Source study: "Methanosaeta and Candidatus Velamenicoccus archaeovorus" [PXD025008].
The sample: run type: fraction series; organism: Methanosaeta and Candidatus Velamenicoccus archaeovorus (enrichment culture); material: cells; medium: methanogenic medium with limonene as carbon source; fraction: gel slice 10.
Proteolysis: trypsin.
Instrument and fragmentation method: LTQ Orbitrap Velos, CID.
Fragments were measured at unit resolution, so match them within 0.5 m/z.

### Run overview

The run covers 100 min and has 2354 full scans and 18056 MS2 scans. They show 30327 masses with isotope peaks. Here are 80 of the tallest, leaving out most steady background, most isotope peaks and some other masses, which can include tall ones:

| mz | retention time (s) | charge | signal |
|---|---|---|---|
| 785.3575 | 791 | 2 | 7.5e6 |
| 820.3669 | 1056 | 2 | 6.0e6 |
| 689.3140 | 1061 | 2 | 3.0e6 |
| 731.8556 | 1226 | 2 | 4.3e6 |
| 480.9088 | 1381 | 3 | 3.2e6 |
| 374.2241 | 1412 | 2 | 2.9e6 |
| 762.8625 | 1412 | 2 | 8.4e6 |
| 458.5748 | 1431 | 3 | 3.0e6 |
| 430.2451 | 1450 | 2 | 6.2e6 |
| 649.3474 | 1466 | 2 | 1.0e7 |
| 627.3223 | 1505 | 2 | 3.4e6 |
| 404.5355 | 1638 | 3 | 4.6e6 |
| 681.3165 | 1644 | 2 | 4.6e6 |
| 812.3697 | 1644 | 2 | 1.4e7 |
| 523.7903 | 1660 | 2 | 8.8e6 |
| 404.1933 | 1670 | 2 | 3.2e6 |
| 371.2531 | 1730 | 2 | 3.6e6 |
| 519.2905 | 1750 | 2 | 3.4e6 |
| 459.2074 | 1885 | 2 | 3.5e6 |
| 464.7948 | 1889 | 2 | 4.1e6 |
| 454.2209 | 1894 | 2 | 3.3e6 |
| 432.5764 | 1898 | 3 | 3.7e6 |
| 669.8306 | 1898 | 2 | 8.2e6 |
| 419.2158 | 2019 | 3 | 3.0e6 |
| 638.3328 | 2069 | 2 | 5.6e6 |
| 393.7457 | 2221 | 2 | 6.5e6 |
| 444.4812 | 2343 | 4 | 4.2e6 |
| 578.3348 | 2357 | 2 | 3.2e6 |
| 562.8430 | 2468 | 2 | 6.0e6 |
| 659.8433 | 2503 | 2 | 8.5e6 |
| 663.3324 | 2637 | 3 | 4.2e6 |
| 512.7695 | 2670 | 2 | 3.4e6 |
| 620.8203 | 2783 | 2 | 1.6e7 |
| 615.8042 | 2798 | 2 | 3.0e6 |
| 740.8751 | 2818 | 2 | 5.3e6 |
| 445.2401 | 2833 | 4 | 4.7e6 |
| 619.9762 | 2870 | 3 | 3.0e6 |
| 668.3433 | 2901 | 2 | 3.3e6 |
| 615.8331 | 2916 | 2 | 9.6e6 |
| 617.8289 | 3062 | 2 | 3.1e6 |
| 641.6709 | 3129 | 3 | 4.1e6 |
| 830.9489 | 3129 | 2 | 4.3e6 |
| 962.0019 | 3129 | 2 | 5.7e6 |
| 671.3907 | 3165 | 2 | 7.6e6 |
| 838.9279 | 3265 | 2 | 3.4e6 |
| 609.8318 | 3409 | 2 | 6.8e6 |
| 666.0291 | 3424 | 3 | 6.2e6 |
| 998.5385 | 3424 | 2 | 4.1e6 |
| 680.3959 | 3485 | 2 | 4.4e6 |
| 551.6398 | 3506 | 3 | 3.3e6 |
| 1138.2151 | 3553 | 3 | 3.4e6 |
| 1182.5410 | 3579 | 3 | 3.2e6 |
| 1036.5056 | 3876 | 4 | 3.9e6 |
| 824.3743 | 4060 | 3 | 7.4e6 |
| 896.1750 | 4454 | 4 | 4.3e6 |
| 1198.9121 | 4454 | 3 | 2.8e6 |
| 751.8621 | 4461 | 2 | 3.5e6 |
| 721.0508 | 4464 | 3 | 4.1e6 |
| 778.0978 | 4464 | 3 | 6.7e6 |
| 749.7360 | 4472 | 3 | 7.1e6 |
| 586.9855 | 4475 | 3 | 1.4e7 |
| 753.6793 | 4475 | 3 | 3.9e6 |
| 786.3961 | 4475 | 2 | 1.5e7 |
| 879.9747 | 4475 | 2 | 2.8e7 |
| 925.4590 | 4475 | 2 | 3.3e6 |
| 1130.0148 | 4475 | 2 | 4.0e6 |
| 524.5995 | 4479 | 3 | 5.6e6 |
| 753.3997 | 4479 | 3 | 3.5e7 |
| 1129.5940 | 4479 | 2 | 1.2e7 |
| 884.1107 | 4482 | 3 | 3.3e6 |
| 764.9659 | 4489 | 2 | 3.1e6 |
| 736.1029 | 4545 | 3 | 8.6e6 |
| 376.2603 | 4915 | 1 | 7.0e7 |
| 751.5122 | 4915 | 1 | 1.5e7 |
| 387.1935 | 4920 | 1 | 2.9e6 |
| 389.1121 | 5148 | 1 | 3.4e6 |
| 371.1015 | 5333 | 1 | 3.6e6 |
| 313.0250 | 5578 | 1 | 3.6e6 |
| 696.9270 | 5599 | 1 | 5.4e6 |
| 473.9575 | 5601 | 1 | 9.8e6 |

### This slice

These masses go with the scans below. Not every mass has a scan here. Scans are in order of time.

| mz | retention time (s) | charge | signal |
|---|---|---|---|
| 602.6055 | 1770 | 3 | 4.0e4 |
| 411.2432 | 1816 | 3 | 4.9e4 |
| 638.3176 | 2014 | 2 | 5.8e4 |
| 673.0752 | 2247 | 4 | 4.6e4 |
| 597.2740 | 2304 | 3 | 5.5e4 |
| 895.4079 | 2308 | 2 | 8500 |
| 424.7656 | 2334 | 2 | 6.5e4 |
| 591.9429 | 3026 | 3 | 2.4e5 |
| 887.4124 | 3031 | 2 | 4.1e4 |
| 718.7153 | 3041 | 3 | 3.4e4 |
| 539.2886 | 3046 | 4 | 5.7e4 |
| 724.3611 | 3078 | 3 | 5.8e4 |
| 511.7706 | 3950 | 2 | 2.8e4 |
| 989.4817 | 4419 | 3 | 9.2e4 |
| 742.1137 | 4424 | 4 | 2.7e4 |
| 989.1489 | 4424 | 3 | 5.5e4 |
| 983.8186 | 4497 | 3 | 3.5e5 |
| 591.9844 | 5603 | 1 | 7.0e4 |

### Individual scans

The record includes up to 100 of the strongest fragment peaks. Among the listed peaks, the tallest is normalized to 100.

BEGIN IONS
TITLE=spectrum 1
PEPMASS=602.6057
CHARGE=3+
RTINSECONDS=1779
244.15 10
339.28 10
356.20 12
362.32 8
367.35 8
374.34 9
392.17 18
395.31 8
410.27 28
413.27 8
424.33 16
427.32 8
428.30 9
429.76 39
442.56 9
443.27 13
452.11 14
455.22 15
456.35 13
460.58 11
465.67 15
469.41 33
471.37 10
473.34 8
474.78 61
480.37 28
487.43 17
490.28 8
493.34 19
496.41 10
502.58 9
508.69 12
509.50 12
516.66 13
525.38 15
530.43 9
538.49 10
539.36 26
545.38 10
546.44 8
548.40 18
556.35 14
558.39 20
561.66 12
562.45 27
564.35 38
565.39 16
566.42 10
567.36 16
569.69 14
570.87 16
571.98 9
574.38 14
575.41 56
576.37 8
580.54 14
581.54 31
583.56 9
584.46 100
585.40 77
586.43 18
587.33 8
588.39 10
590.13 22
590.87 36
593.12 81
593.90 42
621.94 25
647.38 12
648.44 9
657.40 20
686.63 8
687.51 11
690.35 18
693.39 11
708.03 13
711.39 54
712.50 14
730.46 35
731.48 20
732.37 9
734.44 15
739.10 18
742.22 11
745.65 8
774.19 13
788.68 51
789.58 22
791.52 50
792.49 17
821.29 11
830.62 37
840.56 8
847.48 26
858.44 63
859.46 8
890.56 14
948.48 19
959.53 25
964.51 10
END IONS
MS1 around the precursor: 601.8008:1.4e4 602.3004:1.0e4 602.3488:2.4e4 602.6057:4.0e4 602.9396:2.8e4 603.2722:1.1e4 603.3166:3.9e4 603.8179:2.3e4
Annotation: 858.44 is y8; 474.78 is b8++; 711.39 is y7; 429.76 is y8++; 564.35 is y6; 830.62 is b15++; 480.37 is y9++; 847.48 is b7; 621.94 is b10++; 959.53 is y9; 657.40 is b11++; 493.34 is y5; 948.48 is b8; 548.40 is b9++; 392.17 is y4; 565.39 is y6 13C; 455.22 is b4-NH3; 712.50 is y7 13C; 708.03 is b12++; 693.39 is y7-H2O; 859.46 is y8 13C
Peptide call: ADREDM(ox)ITFM(ox)ATSGTK (almost certain)

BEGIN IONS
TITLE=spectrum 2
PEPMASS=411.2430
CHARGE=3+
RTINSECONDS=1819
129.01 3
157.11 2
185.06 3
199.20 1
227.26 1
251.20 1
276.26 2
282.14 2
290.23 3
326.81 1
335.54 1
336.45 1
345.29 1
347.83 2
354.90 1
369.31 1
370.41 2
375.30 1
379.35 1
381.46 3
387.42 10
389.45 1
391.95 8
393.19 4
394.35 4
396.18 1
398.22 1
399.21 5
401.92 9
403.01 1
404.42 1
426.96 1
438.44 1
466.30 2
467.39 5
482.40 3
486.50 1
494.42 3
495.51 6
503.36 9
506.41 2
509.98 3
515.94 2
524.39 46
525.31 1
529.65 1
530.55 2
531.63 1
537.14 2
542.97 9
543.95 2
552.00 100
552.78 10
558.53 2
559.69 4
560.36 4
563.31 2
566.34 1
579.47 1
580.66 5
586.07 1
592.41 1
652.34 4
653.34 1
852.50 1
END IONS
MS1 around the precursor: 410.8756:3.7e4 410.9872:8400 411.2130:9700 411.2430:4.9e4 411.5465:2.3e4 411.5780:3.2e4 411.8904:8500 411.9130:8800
Annotation: 524.39 is y9++; 542.97 is b10++; 467.39 is y8++; 185.06 is b2; 129.01 is y1-H2O; 157.11 is a2; 282.14 is b3-NH3
Peptide call: ALNVYLGTRPK (almost certain)

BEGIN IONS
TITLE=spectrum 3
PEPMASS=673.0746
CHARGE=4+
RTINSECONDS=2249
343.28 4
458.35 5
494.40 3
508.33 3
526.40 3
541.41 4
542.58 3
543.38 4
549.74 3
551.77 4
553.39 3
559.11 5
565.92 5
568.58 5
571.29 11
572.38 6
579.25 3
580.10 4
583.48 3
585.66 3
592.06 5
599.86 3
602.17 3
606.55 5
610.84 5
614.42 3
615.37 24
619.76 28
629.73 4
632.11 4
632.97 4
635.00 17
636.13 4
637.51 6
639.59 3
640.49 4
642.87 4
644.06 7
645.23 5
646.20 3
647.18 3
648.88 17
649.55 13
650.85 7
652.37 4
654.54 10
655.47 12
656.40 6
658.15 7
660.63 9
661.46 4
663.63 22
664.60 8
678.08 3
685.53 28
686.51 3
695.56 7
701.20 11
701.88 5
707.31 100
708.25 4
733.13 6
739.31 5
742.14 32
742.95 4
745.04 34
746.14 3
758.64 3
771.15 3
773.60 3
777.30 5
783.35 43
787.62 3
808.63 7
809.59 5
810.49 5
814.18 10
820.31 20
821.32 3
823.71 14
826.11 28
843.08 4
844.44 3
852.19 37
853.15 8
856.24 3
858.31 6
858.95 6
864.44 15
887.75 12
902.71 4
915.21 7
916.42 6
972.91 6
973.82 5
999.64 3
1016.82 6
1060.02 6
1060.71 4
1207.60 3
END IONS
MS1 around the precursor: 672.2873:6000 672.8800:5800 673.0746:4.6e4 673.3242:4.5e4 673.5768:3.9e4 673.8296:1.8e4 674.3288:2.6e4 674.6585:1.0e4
Annotation: 707.31 is y21+++; 783.35 is y23+++; 852.19 is y16++; 745.04 is y22+++; 742.14 is y14++; 685.53 is y13++; 826.11 is y24+++; 635.00 is y12++; 864.44 is y25+++; 823.71 is y15++; 655.47 is y6-NH3; 887.75 is y17++ or b18++; 571.29 is b5; 654.54 is y6-H2O; 660.63 is b13++; 656.40 is y6-NH3 13C; 1207.60 is b12
Peptide call: VDQDLSSGNAGYLTGASHEDLQAGRK (almost certain)

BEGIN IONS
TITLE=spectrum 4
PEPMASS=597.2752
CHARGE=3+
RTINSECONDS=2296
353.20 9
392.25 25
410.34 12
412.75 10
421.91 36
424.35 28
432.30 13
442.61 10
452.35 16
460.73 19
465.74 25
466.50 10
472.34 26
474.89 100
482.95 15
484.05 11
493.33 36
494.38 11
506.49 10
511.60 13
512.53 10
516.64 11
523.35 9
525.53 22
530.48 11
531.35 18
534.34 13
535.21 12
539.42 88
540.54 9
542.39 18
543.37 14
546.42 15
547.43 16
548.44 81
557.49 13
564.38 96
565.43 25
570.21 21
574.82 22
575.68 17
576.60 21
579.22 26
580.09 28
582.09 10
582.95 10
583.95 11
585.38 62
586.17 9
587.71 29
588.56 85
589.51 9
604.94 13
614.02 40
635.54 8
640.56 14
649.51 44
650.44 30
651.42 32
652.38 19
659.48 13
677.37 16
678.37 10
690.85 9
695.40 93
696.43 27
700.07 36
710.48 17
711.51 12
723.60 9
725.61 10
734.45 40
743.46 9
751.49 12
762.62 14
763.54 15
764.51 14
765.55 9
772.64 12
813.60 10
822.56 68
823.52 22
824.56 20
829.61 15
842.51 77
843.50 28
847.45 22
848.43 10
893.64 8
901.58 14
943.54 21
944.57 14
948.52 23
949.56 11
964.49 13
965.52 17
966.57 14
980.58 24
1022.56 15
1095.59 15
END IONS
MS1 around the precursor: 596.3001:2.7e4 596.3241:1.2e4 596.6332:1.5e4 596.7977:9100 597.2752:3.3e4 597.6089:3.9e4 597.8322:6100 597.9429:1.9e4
Against scan 1, the neutral mass is about 15.99 Da lighter. Recurring here: scan 1's b7, b8, b8++, b9++, y4, y5 and y6. Shifted by that mass, divided by the ion's charge: scan 1's b10++ to 614.02, b11++ to 649.51, b12++ to 700.07, b15++ to 822.56, y7 to 695.40.
Annotation: 474.89 is b8++; 564.38 is y6; 695.40 is y7; 539.42 is b9-H2O++; 548.44 is b9++; 842.51 is y8; 822.56 is b15++; 649.51 is b11++; 614.02 is b10++; 734.45 is b6; 421.91 is y8++; 493.33 is y5; 700.07 is b12++; 843.50 is y8 13C; 696.43 is y7 13C; 472.34 is b4 or y9++; 565.43 is y6 13C; 392.25 is y4; 948.52 is b8; 847.45 is b7; 943.54 is y9; 677.37 is y7-H2O; 1095.59 is b9; 546.42 is y6-H2O; 944.57 is y9 13C; 494.38 is y5 13C; 949.56 is b8 13C; 848.43 is b7 13C; 743.46 is b13++
Peptide call: ADREDM(ox)ITFMATSGTK (almost certain)

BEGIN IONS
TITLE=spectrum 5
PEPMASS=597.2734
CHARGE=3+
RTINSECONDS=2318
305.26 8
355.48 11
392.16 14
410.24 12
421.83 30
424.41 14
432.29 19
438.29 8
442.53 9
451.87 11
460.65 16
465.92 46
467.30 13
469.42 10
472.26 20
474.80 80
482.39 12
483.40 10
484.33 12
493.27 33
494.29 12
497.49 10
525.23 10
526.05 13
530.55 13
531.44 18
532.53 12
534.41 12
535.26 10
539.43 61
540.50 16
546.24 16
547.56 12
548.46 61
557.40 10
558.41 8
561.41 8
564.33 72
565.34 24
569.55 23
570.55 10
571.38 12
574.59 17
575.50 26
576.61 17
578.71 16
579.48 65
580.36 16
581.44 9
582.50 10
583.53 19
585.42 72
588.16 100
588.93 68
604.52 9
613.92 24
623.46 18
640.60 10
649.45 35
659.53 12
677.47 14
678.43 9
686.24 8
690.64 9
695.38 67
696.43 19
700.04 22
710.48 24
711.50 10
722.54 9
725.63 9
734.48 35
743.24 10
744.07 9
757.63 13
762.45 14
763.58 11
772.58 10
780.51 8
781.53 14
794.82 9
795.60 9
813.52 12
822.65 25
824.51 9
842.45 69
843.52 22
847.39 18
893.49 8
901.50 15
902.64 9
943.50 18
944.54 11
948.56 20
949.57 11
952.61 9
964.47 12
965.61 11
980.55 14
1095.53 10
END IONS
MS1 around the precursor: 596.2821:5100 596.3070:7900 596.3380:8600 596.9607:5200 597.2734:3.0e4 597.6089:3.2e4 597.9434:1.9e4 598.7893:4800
The same precursor as scan 4 and at about the same time. Recurring here: that scan's b15++, y4, y5, y6, y7, y8, y8++ and y9.
Annotation: 474.80 is b8++; 564.33 is y6; 842.45 is y8; 695.38 is y7; 539.43 is b9-H2O++; 548.46 is b9++; 465.92 is b8-H2O++; 734.48 is b13-H2O++ or b6; 649.45 is b11++; 493.27 is y5; 421.83 is y8++; 822.65 is b15++; 613.92 is b10++; 565.34 is y6 13C; 843.52 is y8 13C; 700.04 is b12++; 472.26 is b4 or y9++; 696.43 is y7 13C; 847.39 is b7; 943.50 is y9; 392.16 is y4; 424.41 is b7++; 494.29 is y5 13C; 944.54 is y9 13C; 1095.53 is b9; 305.26 is y3
Peptide call: ADREDM(ox)ITFMATSGTK (almost certain)

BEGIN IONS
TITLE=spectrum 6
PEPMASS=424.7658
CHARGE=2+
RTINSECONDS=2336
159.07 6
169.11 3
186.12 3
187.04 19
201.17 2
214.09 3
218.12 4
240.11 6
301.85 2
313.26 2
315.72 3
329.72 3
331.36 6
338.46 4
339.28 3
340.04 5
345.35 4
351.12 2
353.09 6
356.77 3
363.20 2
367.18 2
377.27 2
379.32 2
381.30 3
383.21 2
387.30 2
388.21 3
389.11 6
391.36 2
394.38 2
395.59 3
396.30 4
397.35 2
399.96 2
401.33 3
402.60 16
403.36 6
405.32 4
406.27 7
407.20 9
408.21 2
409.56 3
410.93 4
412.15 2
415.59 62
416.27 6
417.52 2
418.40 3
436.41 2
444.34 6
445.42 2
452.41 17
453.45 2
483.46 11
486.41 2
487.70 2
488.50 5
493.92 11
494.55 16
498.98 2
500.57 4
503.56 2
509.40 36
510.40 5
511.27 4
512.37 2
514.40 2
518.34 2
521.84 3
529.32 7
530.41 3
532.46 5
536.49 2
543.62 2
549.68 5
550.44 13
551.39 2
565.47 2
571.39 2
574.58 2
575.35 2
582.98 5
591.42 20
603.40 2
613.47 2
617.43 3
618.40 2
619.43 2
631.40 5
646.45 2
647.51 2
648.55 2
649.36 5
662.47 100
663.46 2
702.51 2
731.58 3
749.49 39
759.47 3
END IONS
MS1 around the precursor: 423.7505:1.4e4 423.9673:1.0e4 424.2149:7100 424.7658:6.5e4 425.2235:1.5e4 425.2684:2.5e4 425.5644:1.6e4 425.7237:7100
Annotation: 662.47 is y6; 415.59 is parent-H2O++; 749.49 is y7; 591.42 is y5; 187.04 is b2; 444.34 is y4; 240.11 is b3-H2O; 631.40 is b6; 218.12 is y2; 405.32 is b4; 169.11 is b2-H2O; 313.26 is y3-H2O; 702.51 is b7; 518.34 is b5; 445.42 is y4 13C; 613.47 is b6-H2O; 663.46 is y6 13C
Peptide call: VSAFILAK (almost certain)

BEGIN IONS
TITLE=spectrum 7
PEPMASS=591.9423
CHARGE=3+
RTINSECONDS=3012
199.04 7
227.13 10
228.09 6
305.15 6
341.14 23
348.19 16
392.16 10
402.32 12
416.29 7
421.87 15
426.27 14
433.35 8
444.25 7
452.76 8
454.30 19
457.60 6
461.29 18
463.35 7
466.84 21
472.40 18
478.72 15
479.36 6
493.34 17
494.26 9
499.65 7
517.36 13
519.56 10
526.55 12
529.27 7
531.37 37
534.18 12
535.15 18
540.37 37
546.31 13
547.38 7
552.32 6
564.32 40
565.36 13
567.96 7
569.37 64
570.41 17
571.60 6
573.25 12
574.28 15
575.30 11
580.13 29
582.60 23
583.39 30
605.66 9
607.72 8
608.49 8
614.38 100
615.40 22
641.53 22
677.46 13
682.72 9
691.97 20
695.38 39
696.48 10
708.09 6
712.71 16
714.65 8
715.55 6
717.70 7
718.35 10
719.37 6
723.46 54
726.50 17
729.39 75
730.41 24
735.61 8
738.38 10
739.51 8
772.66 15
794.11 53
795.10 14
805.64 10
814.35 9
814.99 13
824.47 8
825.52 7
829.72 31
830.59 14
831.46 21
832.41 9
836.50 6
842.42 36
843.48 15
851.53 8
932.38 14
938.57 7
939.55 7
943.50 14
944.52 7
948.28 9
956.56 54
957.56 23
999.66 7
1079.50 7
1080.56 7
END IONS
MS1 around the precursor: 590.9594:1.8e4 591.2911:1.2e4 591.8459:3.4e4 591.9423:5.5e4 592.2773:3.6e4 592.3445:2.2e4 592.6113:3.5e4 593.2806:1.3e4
Against scan 5, the neutral mass is about 15.99 Da lighter. Recurring here: scan 5's y3, y4, y5, y6, y7, y8, y8++ and y9. Moved by the same mass, divided by the ion's charge: that scan's b7 to 831.46, b7++ to 416.29, b8++ to 466.84, b9 to 1079.50, b9++ to 540.37.
Annotation: 794.11 is y14++; 564.32 is y6; 695.38 is y7; 540.37 is b9++; 531.37 is b9-H2O++; 842.42 is y8; 641.53 is b11++; 466.84 is b8++; 831.46 is b7; 691.97 is b12++; 472.40 is y9++; 726.50 is b13-H2O++; 493.34 is y5; 348.19 is y7++; 421.87 is y8++; 843.48 is y8 13C; 932.38 is b8; 943.50 is y9; 546.31 is y6-H2O; 565.36 is y6 13C; 696.48 is y7 13C; 392.16 is y4; 718.35 is b6; 814.35 is b15++ or b7-NH3; 832.41 is b7 13C; 735.61 is b13++; 824.47 is y8-H2O; 1079.50 is b9; 944.52 is y9 13C; 463.35 is y9-H2O++; 444.25 is a4; 416.29 is b7++; 305.15 is y3; 719.37 is b6 13C
Peptide call: ADREDMITFMATSGTK (almost certain)

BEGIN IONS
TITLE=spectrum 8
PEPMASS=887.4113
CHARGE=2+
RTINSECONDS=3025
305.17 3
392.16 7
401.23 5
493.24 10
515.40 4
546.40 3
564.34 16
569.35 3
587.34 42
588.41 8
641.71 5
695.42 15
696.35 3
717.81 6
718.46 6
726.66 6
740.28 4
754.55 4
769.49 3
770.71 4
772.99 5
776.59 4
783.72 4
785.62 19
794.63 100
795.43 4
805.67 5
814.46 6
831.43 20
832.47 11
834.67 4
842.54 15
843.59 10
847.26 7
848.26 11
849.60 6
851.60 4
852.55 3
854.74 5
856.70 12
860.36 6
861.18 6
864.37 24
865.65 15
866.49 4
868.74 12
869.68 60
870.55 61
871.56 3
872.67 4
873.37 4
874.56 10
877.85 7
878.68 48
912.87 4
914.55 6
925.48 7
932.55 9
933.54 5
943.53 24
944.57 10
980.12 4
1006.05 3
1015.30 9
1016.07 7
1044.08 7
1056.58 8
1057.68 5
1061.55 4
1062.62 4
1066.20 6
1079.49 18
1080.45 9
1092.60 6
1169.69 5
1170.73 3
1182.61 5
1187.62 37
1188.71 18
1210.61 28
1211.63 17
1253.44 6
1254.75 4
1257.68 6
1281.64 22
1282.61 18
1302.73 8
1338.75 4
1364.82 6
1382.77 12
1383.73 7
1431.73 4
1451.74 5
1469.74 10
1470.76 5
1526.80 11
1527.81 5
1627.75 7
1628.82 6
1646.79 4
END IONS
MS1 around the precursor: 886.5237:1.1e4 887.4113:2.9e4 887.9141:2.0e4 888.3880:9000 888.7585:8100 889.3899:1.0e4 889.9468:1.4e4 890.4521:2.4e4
The same neutral mass as scan 7, at another charge and at about the same time. Shared peaks include scan 7's b9, y3, y4, y5, y6, y7, y8 and y9.
Annotation: 794.63 is y14++; 878.68 is parent-H2O++; 587.34 is b5; 1187.62 is y11; 1210.61 is b10; 943.53 is y9; 1281.64 is b11; 831.43 is b7; 785.62 is y14-H2O++; 1188.71 is y11 13C; 1079.49 is b9; 1282.61 is b11 13C; 1211.63 is b10 13C; 564.34 is y6; 842.54 is y8; 695.42 is y7; 1382.77 is b12; 1526.80 is b14; 832.47 is b7 13C; 843.59 is y8 13C; 944.57 is y9 13C; 493.24 is y5; 1469.74 is b13; 932.55 is b8; 1080.45 is b9 13C; 588.41 is b5 13C; 1056.58 is y10; 1302.73 is y12; 1383.73 is b12 13C; 1627.75 is b15; 392.16 is y4; 925.48 is y9-H2O; 718.46 is b6; 914.55 is b8-H2O; 1628.82 is b15 13C; 814.46 is b7-NH3; 1169.69 is y11-H2O; 1182.61 is a10; 1470.76 is b13 13C; 1527.81 is b14 13C; 1057.68 is y10 13C; 1451.74 is b13-H2O; 933.54 is b8 13C; 1061.55 is b9-H2O; 1431.73 is y13; 546.40 is y6-H2O; 569.35 is b5-H2O; 696.35 is y7 13C; 305.17 is y3
Peptide call: ADREDMITFMATSGTK (almost certain)

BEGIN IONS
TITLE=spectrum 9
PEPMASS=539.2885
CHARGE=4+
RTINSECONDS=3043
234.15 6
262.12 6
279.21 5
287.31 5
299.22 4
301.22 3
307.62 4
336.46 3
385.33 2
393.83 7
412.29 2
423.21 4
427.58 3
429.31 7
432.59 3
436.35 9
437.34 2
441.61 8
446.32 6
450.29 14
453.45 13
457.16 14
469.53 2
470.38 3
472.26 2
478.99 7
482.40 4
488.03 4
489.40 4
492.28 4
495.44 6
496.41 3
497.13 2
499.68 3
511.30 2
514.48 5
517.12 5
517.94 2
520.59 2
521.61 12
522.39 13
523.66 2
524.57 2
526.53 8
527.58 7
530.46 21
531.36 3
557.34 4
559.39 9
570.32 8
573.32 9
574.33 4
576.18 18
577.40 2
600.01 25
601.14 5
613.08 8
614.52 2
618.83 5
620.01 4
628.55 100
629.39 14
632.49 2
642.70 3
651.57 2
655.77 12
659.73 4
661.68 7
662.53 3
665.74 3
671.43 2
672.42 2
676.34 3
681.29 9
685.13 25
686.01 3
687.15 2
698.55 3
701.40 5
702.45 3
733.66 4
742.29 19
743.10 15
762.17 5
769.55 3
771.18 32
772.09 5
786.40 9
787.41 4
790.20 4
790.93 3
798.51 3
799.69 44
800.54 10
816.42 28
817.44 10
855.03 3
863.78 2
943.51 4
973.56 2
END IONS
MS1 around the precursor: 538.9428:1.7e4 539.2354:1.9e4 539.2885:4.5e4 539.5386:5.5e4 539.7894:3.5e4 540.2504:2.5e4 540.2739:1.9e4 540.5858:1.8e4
Annotation: 628.55 is y11++; 799.69 is y15++; 771.18 is y14++; 685.13 is y12++ or b13++; 600.01 is y10++; 742.29 is y13++ or b14++; 576.18 is y16+++; 450.29 is b9++; 457.16 is y12+++ or b13+++; 559.39 is y5; 786.40 is y7 or b8; 526.53 is y9++; 429.31 is b4; 557.34 is b5; 301.22 is b3; 671.43 is b7
Peptide call: KTAQQGGDLGFHQNLADLIK (almost certain)

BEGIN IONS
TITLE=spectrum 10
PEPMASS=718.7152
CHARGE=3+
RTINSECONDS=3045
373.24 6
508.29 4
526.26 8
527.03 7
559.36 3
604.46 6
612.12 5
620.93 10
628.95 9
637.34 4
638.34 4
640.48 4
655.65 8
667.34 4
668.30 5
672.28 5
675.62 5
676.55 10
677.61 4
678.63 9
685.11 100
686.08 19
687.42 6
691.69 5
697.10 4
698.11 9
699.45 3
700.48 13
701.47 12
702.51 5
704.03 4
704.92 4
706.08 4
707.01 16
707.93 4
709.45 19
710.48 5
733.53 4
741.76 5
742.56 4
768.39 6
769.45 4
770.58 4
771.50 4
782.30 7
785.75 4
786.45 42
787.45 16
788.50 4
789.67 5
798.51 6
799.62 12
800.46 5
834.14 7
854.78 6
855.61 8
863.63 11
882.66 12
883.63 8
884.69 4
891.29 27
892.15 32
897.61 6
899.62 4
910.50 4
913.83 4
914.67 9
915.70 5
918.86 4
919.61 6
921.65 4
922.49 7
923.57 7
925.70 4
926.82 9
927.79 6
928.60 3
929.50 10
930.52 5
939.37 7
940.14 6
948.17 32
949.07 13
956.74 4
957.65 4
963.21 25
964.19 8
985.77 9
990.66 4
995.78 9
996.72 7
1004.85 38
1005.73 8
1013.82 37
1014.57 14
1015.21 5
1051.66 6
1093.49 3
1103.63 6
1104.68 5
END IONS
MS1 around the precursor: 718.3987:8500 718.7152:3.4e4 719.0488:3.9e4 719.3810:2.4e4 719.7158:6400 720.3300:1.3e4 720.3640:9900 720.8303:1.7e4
Annotation: 685.11 is y12++ or b13++; 786.45 is y7 or b8; 1004.85 is b19++; 1013.82 is y19++; 948.17 is b18++; 891.29 is b17++; 963.21 is y18++; 799.62 is y15++; 863.63 is y16++; 620.93 is b12++; 995.78 is b19-H2O++; 914.67 is y8; 1103.63 is b11; 373.24 is y3; 1051.66 is y9; 915.70 is y8 13C; 1104.68 is b11 13C; 559.36 is y5
Peptide call: KTAQQGGDLGFHQNLADLIK (almost certain)

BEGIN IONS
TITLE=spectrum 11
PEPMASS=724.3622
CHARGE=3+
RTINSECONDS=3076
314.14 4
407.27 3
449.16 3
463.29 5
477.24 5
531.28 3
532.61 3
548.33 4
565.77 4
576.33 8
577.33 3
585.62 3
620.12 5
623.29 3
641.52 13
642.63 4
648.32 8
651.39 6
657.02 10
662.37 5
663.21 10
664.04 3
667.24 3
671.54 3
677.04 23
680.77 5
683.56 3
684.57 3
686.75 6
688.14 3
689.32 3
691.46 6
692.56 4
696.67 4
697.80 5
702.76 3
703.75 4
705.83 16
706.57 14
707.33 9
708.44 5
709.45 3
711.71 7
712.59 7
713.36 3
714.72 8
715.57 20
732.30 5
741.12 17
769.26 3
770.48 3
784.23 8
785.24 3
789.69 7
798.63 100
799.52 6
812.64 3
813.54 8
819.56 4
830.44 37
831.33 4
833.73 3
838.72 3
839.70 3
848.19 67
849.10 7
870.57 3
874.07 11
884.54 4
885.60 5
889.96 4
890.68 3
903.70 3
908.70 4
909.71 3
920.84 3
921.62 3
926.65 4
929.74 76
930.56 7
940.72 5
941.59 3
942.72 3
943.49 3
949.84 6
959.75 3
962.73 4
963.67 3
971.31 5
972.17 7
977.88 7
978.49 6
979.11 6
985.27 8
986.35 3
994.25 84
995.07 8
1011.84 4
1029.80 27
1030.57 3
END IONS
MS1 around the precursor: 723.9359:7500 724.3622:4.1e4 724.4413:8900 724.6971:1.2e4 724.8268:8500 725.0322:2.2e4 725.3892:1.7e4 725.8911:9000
Annotation: 798.63 is y14++; 994.25 is y17++; 929.74 is y16++; 848.19 is y15++; 1029.80 is y18++; 677.04 is y12++; 741.12 is y13++; 641.52 is y11++; 663.21 is y17+++ or a6; 576.33 is b5; 477.24 is b4; 314.14 is b3; 577.33 is b5 13C
Peptide call: IAEYVDQANQLISEDHAVR (almost certain)

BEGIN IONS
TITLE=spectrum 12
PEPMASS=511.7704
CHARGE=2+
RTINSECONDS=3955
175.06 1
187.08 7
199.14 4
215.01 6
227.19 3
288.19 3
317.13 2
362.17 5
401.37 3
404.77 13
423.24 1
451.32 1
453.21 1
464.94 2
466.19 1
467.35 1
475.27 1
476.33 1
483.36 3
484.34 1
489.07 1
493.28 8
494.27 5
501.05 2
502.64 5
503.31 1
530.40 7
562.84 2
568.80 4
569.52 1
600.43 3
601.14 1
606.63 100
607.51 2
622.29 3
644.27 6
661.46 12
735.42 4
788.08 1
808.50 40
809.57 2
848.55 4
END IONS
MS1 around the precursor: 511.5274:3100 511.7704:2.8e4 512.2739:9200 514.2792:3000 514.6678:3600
Annotation: 808.50 is y6; 404.77 is y6++; 661.46 is y5; 493.28 is b4; 530.40 is y4; 187.08 is a2; 362.17 is b3; 735.42 is b6; 848.55 is b7; 288.19 is y2; 401.37 is y3; 622.29 is b5; 809.57 is y6 13C
Peptide call: DVFMELIR (almost certain)

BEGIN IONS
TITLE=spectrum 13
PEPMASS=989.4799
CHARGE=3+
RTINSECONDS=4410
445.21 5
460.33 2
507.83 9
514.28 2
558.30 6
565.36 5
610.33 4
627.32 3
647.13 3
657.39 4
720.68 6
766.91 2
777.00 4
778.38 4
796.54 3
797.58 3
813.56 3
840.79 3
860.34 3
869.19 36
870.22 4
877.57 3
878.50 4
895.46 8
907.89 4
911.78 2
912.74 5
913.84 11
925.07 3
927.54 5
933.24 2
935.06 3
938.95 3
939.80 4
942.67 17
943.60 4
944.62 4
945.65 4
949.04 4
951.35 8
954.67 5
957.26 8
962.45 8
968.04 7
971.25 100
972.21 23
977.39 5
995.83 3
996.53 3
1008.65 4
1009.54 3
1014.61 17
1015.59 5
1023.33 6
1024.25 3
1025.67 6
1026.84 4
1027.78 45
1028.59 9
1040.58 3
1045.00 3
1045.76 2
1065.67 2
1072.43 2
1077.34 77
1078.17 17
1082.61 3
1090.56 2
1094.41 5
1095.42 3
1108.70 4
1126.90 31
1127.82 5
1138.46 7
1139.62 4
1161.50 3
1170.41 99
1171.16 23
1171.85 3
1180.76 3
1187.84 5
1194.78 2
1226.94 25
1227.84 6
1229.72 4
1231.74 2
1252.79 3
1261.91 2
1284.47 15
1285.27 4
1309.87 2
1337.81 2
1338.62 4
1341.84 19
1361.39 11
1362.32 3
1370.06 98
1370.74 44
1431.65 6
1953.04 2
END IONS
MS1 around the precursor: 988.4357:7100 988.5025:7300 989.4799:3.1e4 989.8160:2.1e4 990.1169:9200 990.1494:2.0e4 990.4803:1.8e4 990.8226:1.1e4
Annotation: 971.25 is y16++; 1170.41 is y20++; 1370.06 is y24++; 1077.34 is y18++; 1027.78 is y17++; 869.19 is y14++; 1126.90 is y19++; 1226.94 is y21++; 1341.84 is y23++; 942.67 is y15++; 1284.47 is y22++; 913.84 is y24+++; 1361.39 is y24-H2O++; 962.45 is y16-H2O++; 895.46 is b9-NH3; 1025.67 is b10; 558.30 is y4-NH3; 610.33 is b6-NH3; 1229.72 is b12; 1026.84 is b10 13C; 813.56 is b8; 1082.61 is b11; 627.32 is b6; 460.33 is y3; 514.28 is b5
Peptide call: NIGNDISVVIGM(ox)PSLFYDPEN(deam)VDERR (less likely)

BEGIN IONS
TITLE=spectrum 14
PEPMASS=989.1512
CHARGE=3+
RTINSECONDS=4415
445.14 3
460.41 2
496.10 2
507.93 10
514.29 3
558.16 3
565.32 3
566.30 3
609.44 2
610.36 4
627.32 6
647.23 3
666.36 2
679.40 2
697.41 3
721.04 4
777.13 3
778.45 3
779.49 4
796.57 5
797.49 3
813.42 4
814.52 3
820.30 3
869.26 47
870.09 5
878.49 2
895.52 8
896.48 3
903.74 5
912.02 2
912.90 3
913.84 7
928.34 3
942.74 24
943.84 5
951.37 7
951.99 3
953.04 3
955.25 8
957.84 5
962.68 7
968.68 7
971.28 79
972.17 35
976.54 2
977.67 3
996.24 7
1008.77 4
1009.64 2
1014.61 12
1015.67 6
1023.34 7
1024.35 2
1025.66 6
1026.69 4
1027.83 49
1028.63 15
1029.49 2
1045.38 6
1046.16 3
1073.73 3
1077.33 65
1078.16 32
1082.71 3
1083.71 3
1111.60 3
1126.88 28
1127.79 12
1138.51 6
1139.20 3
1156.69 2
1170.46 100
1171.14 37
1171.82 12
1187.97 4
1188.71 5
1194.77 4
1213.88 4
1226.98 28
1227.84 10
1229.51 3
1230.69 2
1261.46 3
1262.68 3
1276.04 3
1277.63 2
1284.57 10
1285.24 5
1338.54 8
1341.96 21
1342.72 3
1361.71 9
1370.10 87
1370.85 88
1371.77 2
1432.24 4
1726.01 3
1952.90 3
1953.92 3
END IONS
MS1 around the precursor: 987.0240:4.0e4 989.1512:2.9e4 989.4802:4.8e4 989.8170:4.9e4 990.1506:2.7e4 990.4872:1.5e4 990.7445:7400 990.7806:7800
Annotation: 1170.46 is y20++; 1370.10 is y24++; 971.28 is y16++; 1077.33 is y18++; 1027.83 is y17++; 869.26 is y14++; 1126.88 is y19++; 1226.98 is y21++; 942.74 is y15++; 1014.61 is y8; 507.93 is y8++; 1284.57 is y22++; 627.32 is b6; 1015.67 is y8 13C; 1025.66 is b10; 1026.69 is b10 13C; 813.42 is b8; 514.29 is b5; 1111.60 is y9-H2O; 1229.51 is b12; 1082.71 is b11; 976.54 is b18++; 1230.69 is b12 13C; 460.41 is y3
Peptide call: NIGNDISVVIGM(ox)PSLFYDPENVDERR (almost certain)

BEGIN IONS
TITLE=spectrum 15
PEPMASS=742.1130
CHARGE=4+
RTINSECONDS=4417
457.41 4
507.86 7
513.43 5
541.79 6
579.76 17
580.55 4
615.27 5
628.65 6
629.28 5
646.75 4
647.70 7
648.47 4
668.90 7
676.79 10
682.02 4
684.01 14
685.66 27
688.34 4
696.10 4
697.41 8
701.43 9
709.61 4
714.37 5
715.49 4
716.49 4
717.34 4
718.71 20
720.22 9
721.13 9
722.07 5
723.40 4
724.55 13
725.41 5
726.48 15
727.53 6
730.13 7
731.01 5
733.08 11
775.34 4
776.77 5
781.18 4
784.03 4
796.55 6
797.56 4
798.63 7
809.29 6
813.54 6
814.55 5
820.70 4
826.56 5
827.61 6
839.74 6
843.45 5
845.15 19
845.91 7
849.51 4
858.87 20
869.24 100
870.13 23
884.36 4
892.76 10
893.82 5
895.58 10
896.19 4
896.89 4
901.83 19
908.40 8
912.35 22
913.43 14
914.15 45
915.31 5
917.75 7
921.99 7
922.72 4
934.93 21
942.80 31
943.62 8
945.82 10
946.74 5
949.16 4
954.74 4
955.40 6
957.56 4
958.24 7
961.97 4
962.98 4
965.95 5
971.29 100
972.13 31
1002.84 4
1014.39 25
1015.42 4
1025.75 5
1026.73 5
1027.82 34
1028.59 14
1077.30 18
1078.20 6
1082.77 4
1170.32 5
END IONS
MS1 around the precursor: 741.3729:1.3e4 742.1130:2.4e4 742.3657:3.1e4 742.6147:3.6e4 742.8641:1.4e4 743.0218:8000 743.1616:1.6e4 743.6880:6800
The same neutral mass as scan 14, at another charge and at about the same time. The peaks in common include that scan's b8, y8, y14++, y15++, y16++, y17++ and y18++.
Annotation: 971.29 is y16++; 869.24 is y14++; 1027.82 is y17++; 942.80 is y15++; 685.66 is y17+++; 1014.39 is y8; 912.35 is b9; 718.71 is y18+++; 1077.30 is y18++; 579.76 is y14+++; 913.43 is b9 13C; 813.54 is b8; 714.37 is b7; 1015.42 is y8 13C
Peptide call: NIGNDISVVIGM(ox)PSLFYDPENVDERR (almost certain)

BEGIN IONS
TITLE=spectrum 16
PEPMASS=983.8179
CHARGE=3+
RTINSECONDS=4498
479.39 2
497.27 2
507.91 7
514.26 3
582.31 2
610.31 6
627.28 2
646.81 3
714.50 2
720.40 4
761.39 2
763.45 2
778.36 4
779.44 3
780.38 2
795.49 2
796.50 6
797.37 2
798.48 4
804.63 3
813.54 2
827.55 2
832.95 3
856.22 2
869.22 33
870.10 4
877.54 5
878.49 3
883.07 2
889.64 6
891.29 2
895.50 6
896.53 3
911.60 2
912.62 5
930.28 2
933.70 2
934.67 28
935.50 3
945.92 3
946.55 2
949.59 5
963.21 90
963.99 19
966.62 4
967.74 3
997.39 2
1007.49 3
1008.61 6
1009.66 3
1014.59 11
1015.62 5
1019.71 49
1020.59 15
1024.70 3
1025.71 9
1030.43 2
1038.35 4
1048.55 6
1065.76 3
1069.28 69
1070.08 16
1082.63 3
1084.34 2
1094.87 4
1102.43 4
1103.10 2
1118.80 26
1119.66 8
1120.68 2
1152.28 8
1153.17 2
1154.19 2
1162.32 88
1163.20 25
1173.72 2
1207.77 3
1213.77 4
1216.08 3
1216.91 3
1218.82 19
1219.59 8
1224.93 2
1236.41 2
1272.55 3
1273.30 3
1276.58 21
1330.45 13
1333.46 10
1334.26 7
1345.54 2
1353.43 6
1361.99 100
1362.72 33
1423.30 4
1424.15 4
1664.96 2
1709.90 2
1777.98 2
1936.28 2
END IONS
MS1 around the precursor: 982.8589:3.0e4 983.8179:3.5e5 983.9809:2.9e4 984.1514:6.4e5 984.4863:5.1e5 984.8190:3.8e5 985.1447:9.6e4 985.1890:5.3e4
Compared with scan 15, the neutral mass is about 15.99 Da lighter. Shared peaks include that scan's b9, y8 and y14++. Shifted by that mass, divided by the ion's charge: scan 15's y15++ to 934.67, y16++ to 963.21, y17++ to 1019.71, y18++ to 1069.28.
Annotation: 1361.99 is y24++; 963.21 is y16++; 1162.32 is y20++; 1069.28 is y18++; 1019.71 is y17++; 869.22 is y14++; 934.67 is y15++; 1118.80 is y19++; 1276.58 is y22++; 1218.82 is y21++; 1014.59 is y8; 1333.46 is y23++; 1025.71 is b10; 895.50 is b9-NH3; 610.31 is b6-NH3; 912.62 is b9; 1015.62 is y8 13C; 1213.77 is b12; 720.40 is y11++; 1082.63 is b11; 896.53 is b9-NH3 13C; 1007.49 is b10-H2O; 514.26 is b5; 627.28 is b6; 497.27 is b5-NH3
Peptide call: NIGNDISVVIGMPSLFYDPENVDERR (almost certain)

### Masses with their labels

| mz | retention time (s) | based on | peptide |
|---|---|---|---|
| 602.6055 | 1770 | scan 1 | ADREDM(ox)ITFM(ox)ATSGTK |
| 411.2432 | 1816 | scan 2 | ALNVYLGTRPK |
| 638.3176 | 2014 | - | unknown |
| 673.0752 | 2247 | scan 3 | VDQDLSSGNAGYLTGASHEDLQAGRK |
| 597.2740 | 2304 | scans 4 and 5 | ADREDM(ox)ITFMATSGTK |
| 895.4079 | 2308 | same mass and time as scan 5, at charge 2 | ADREDM(ox)ITFMATSGTK |
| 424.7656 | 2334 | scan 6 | VSAFILAK |
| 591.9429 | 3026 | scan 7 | ADREDMITFMATSGTK |
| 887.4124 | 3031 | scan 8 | ADREDMITFMATSGTK |
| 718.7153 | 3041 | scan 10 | KTAQQGGDLGFHQNLADLIK |
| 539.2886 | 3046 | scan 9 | KTAQQGGDLGFHQNLADLIK |
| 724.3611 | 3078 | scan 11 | IAEYVDQANQLISEDHAVR |
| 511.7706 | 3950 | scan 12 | DVFMELIR |
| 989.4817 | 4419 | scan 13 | NIGNDISVVIGM(ox)PSLFYDPEN(deam)VDERR (only a guess) |
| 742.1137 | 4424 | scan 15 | NIGNDISVVIGM(ox)PSLFYDPENVDERR |
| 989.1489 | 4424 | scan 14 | NIGNDISVVIGM(ox)PSLFYDPENVDERR |
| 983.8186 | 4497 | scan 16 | NIGNDISVVIGMPSLFYDPENVDERR |
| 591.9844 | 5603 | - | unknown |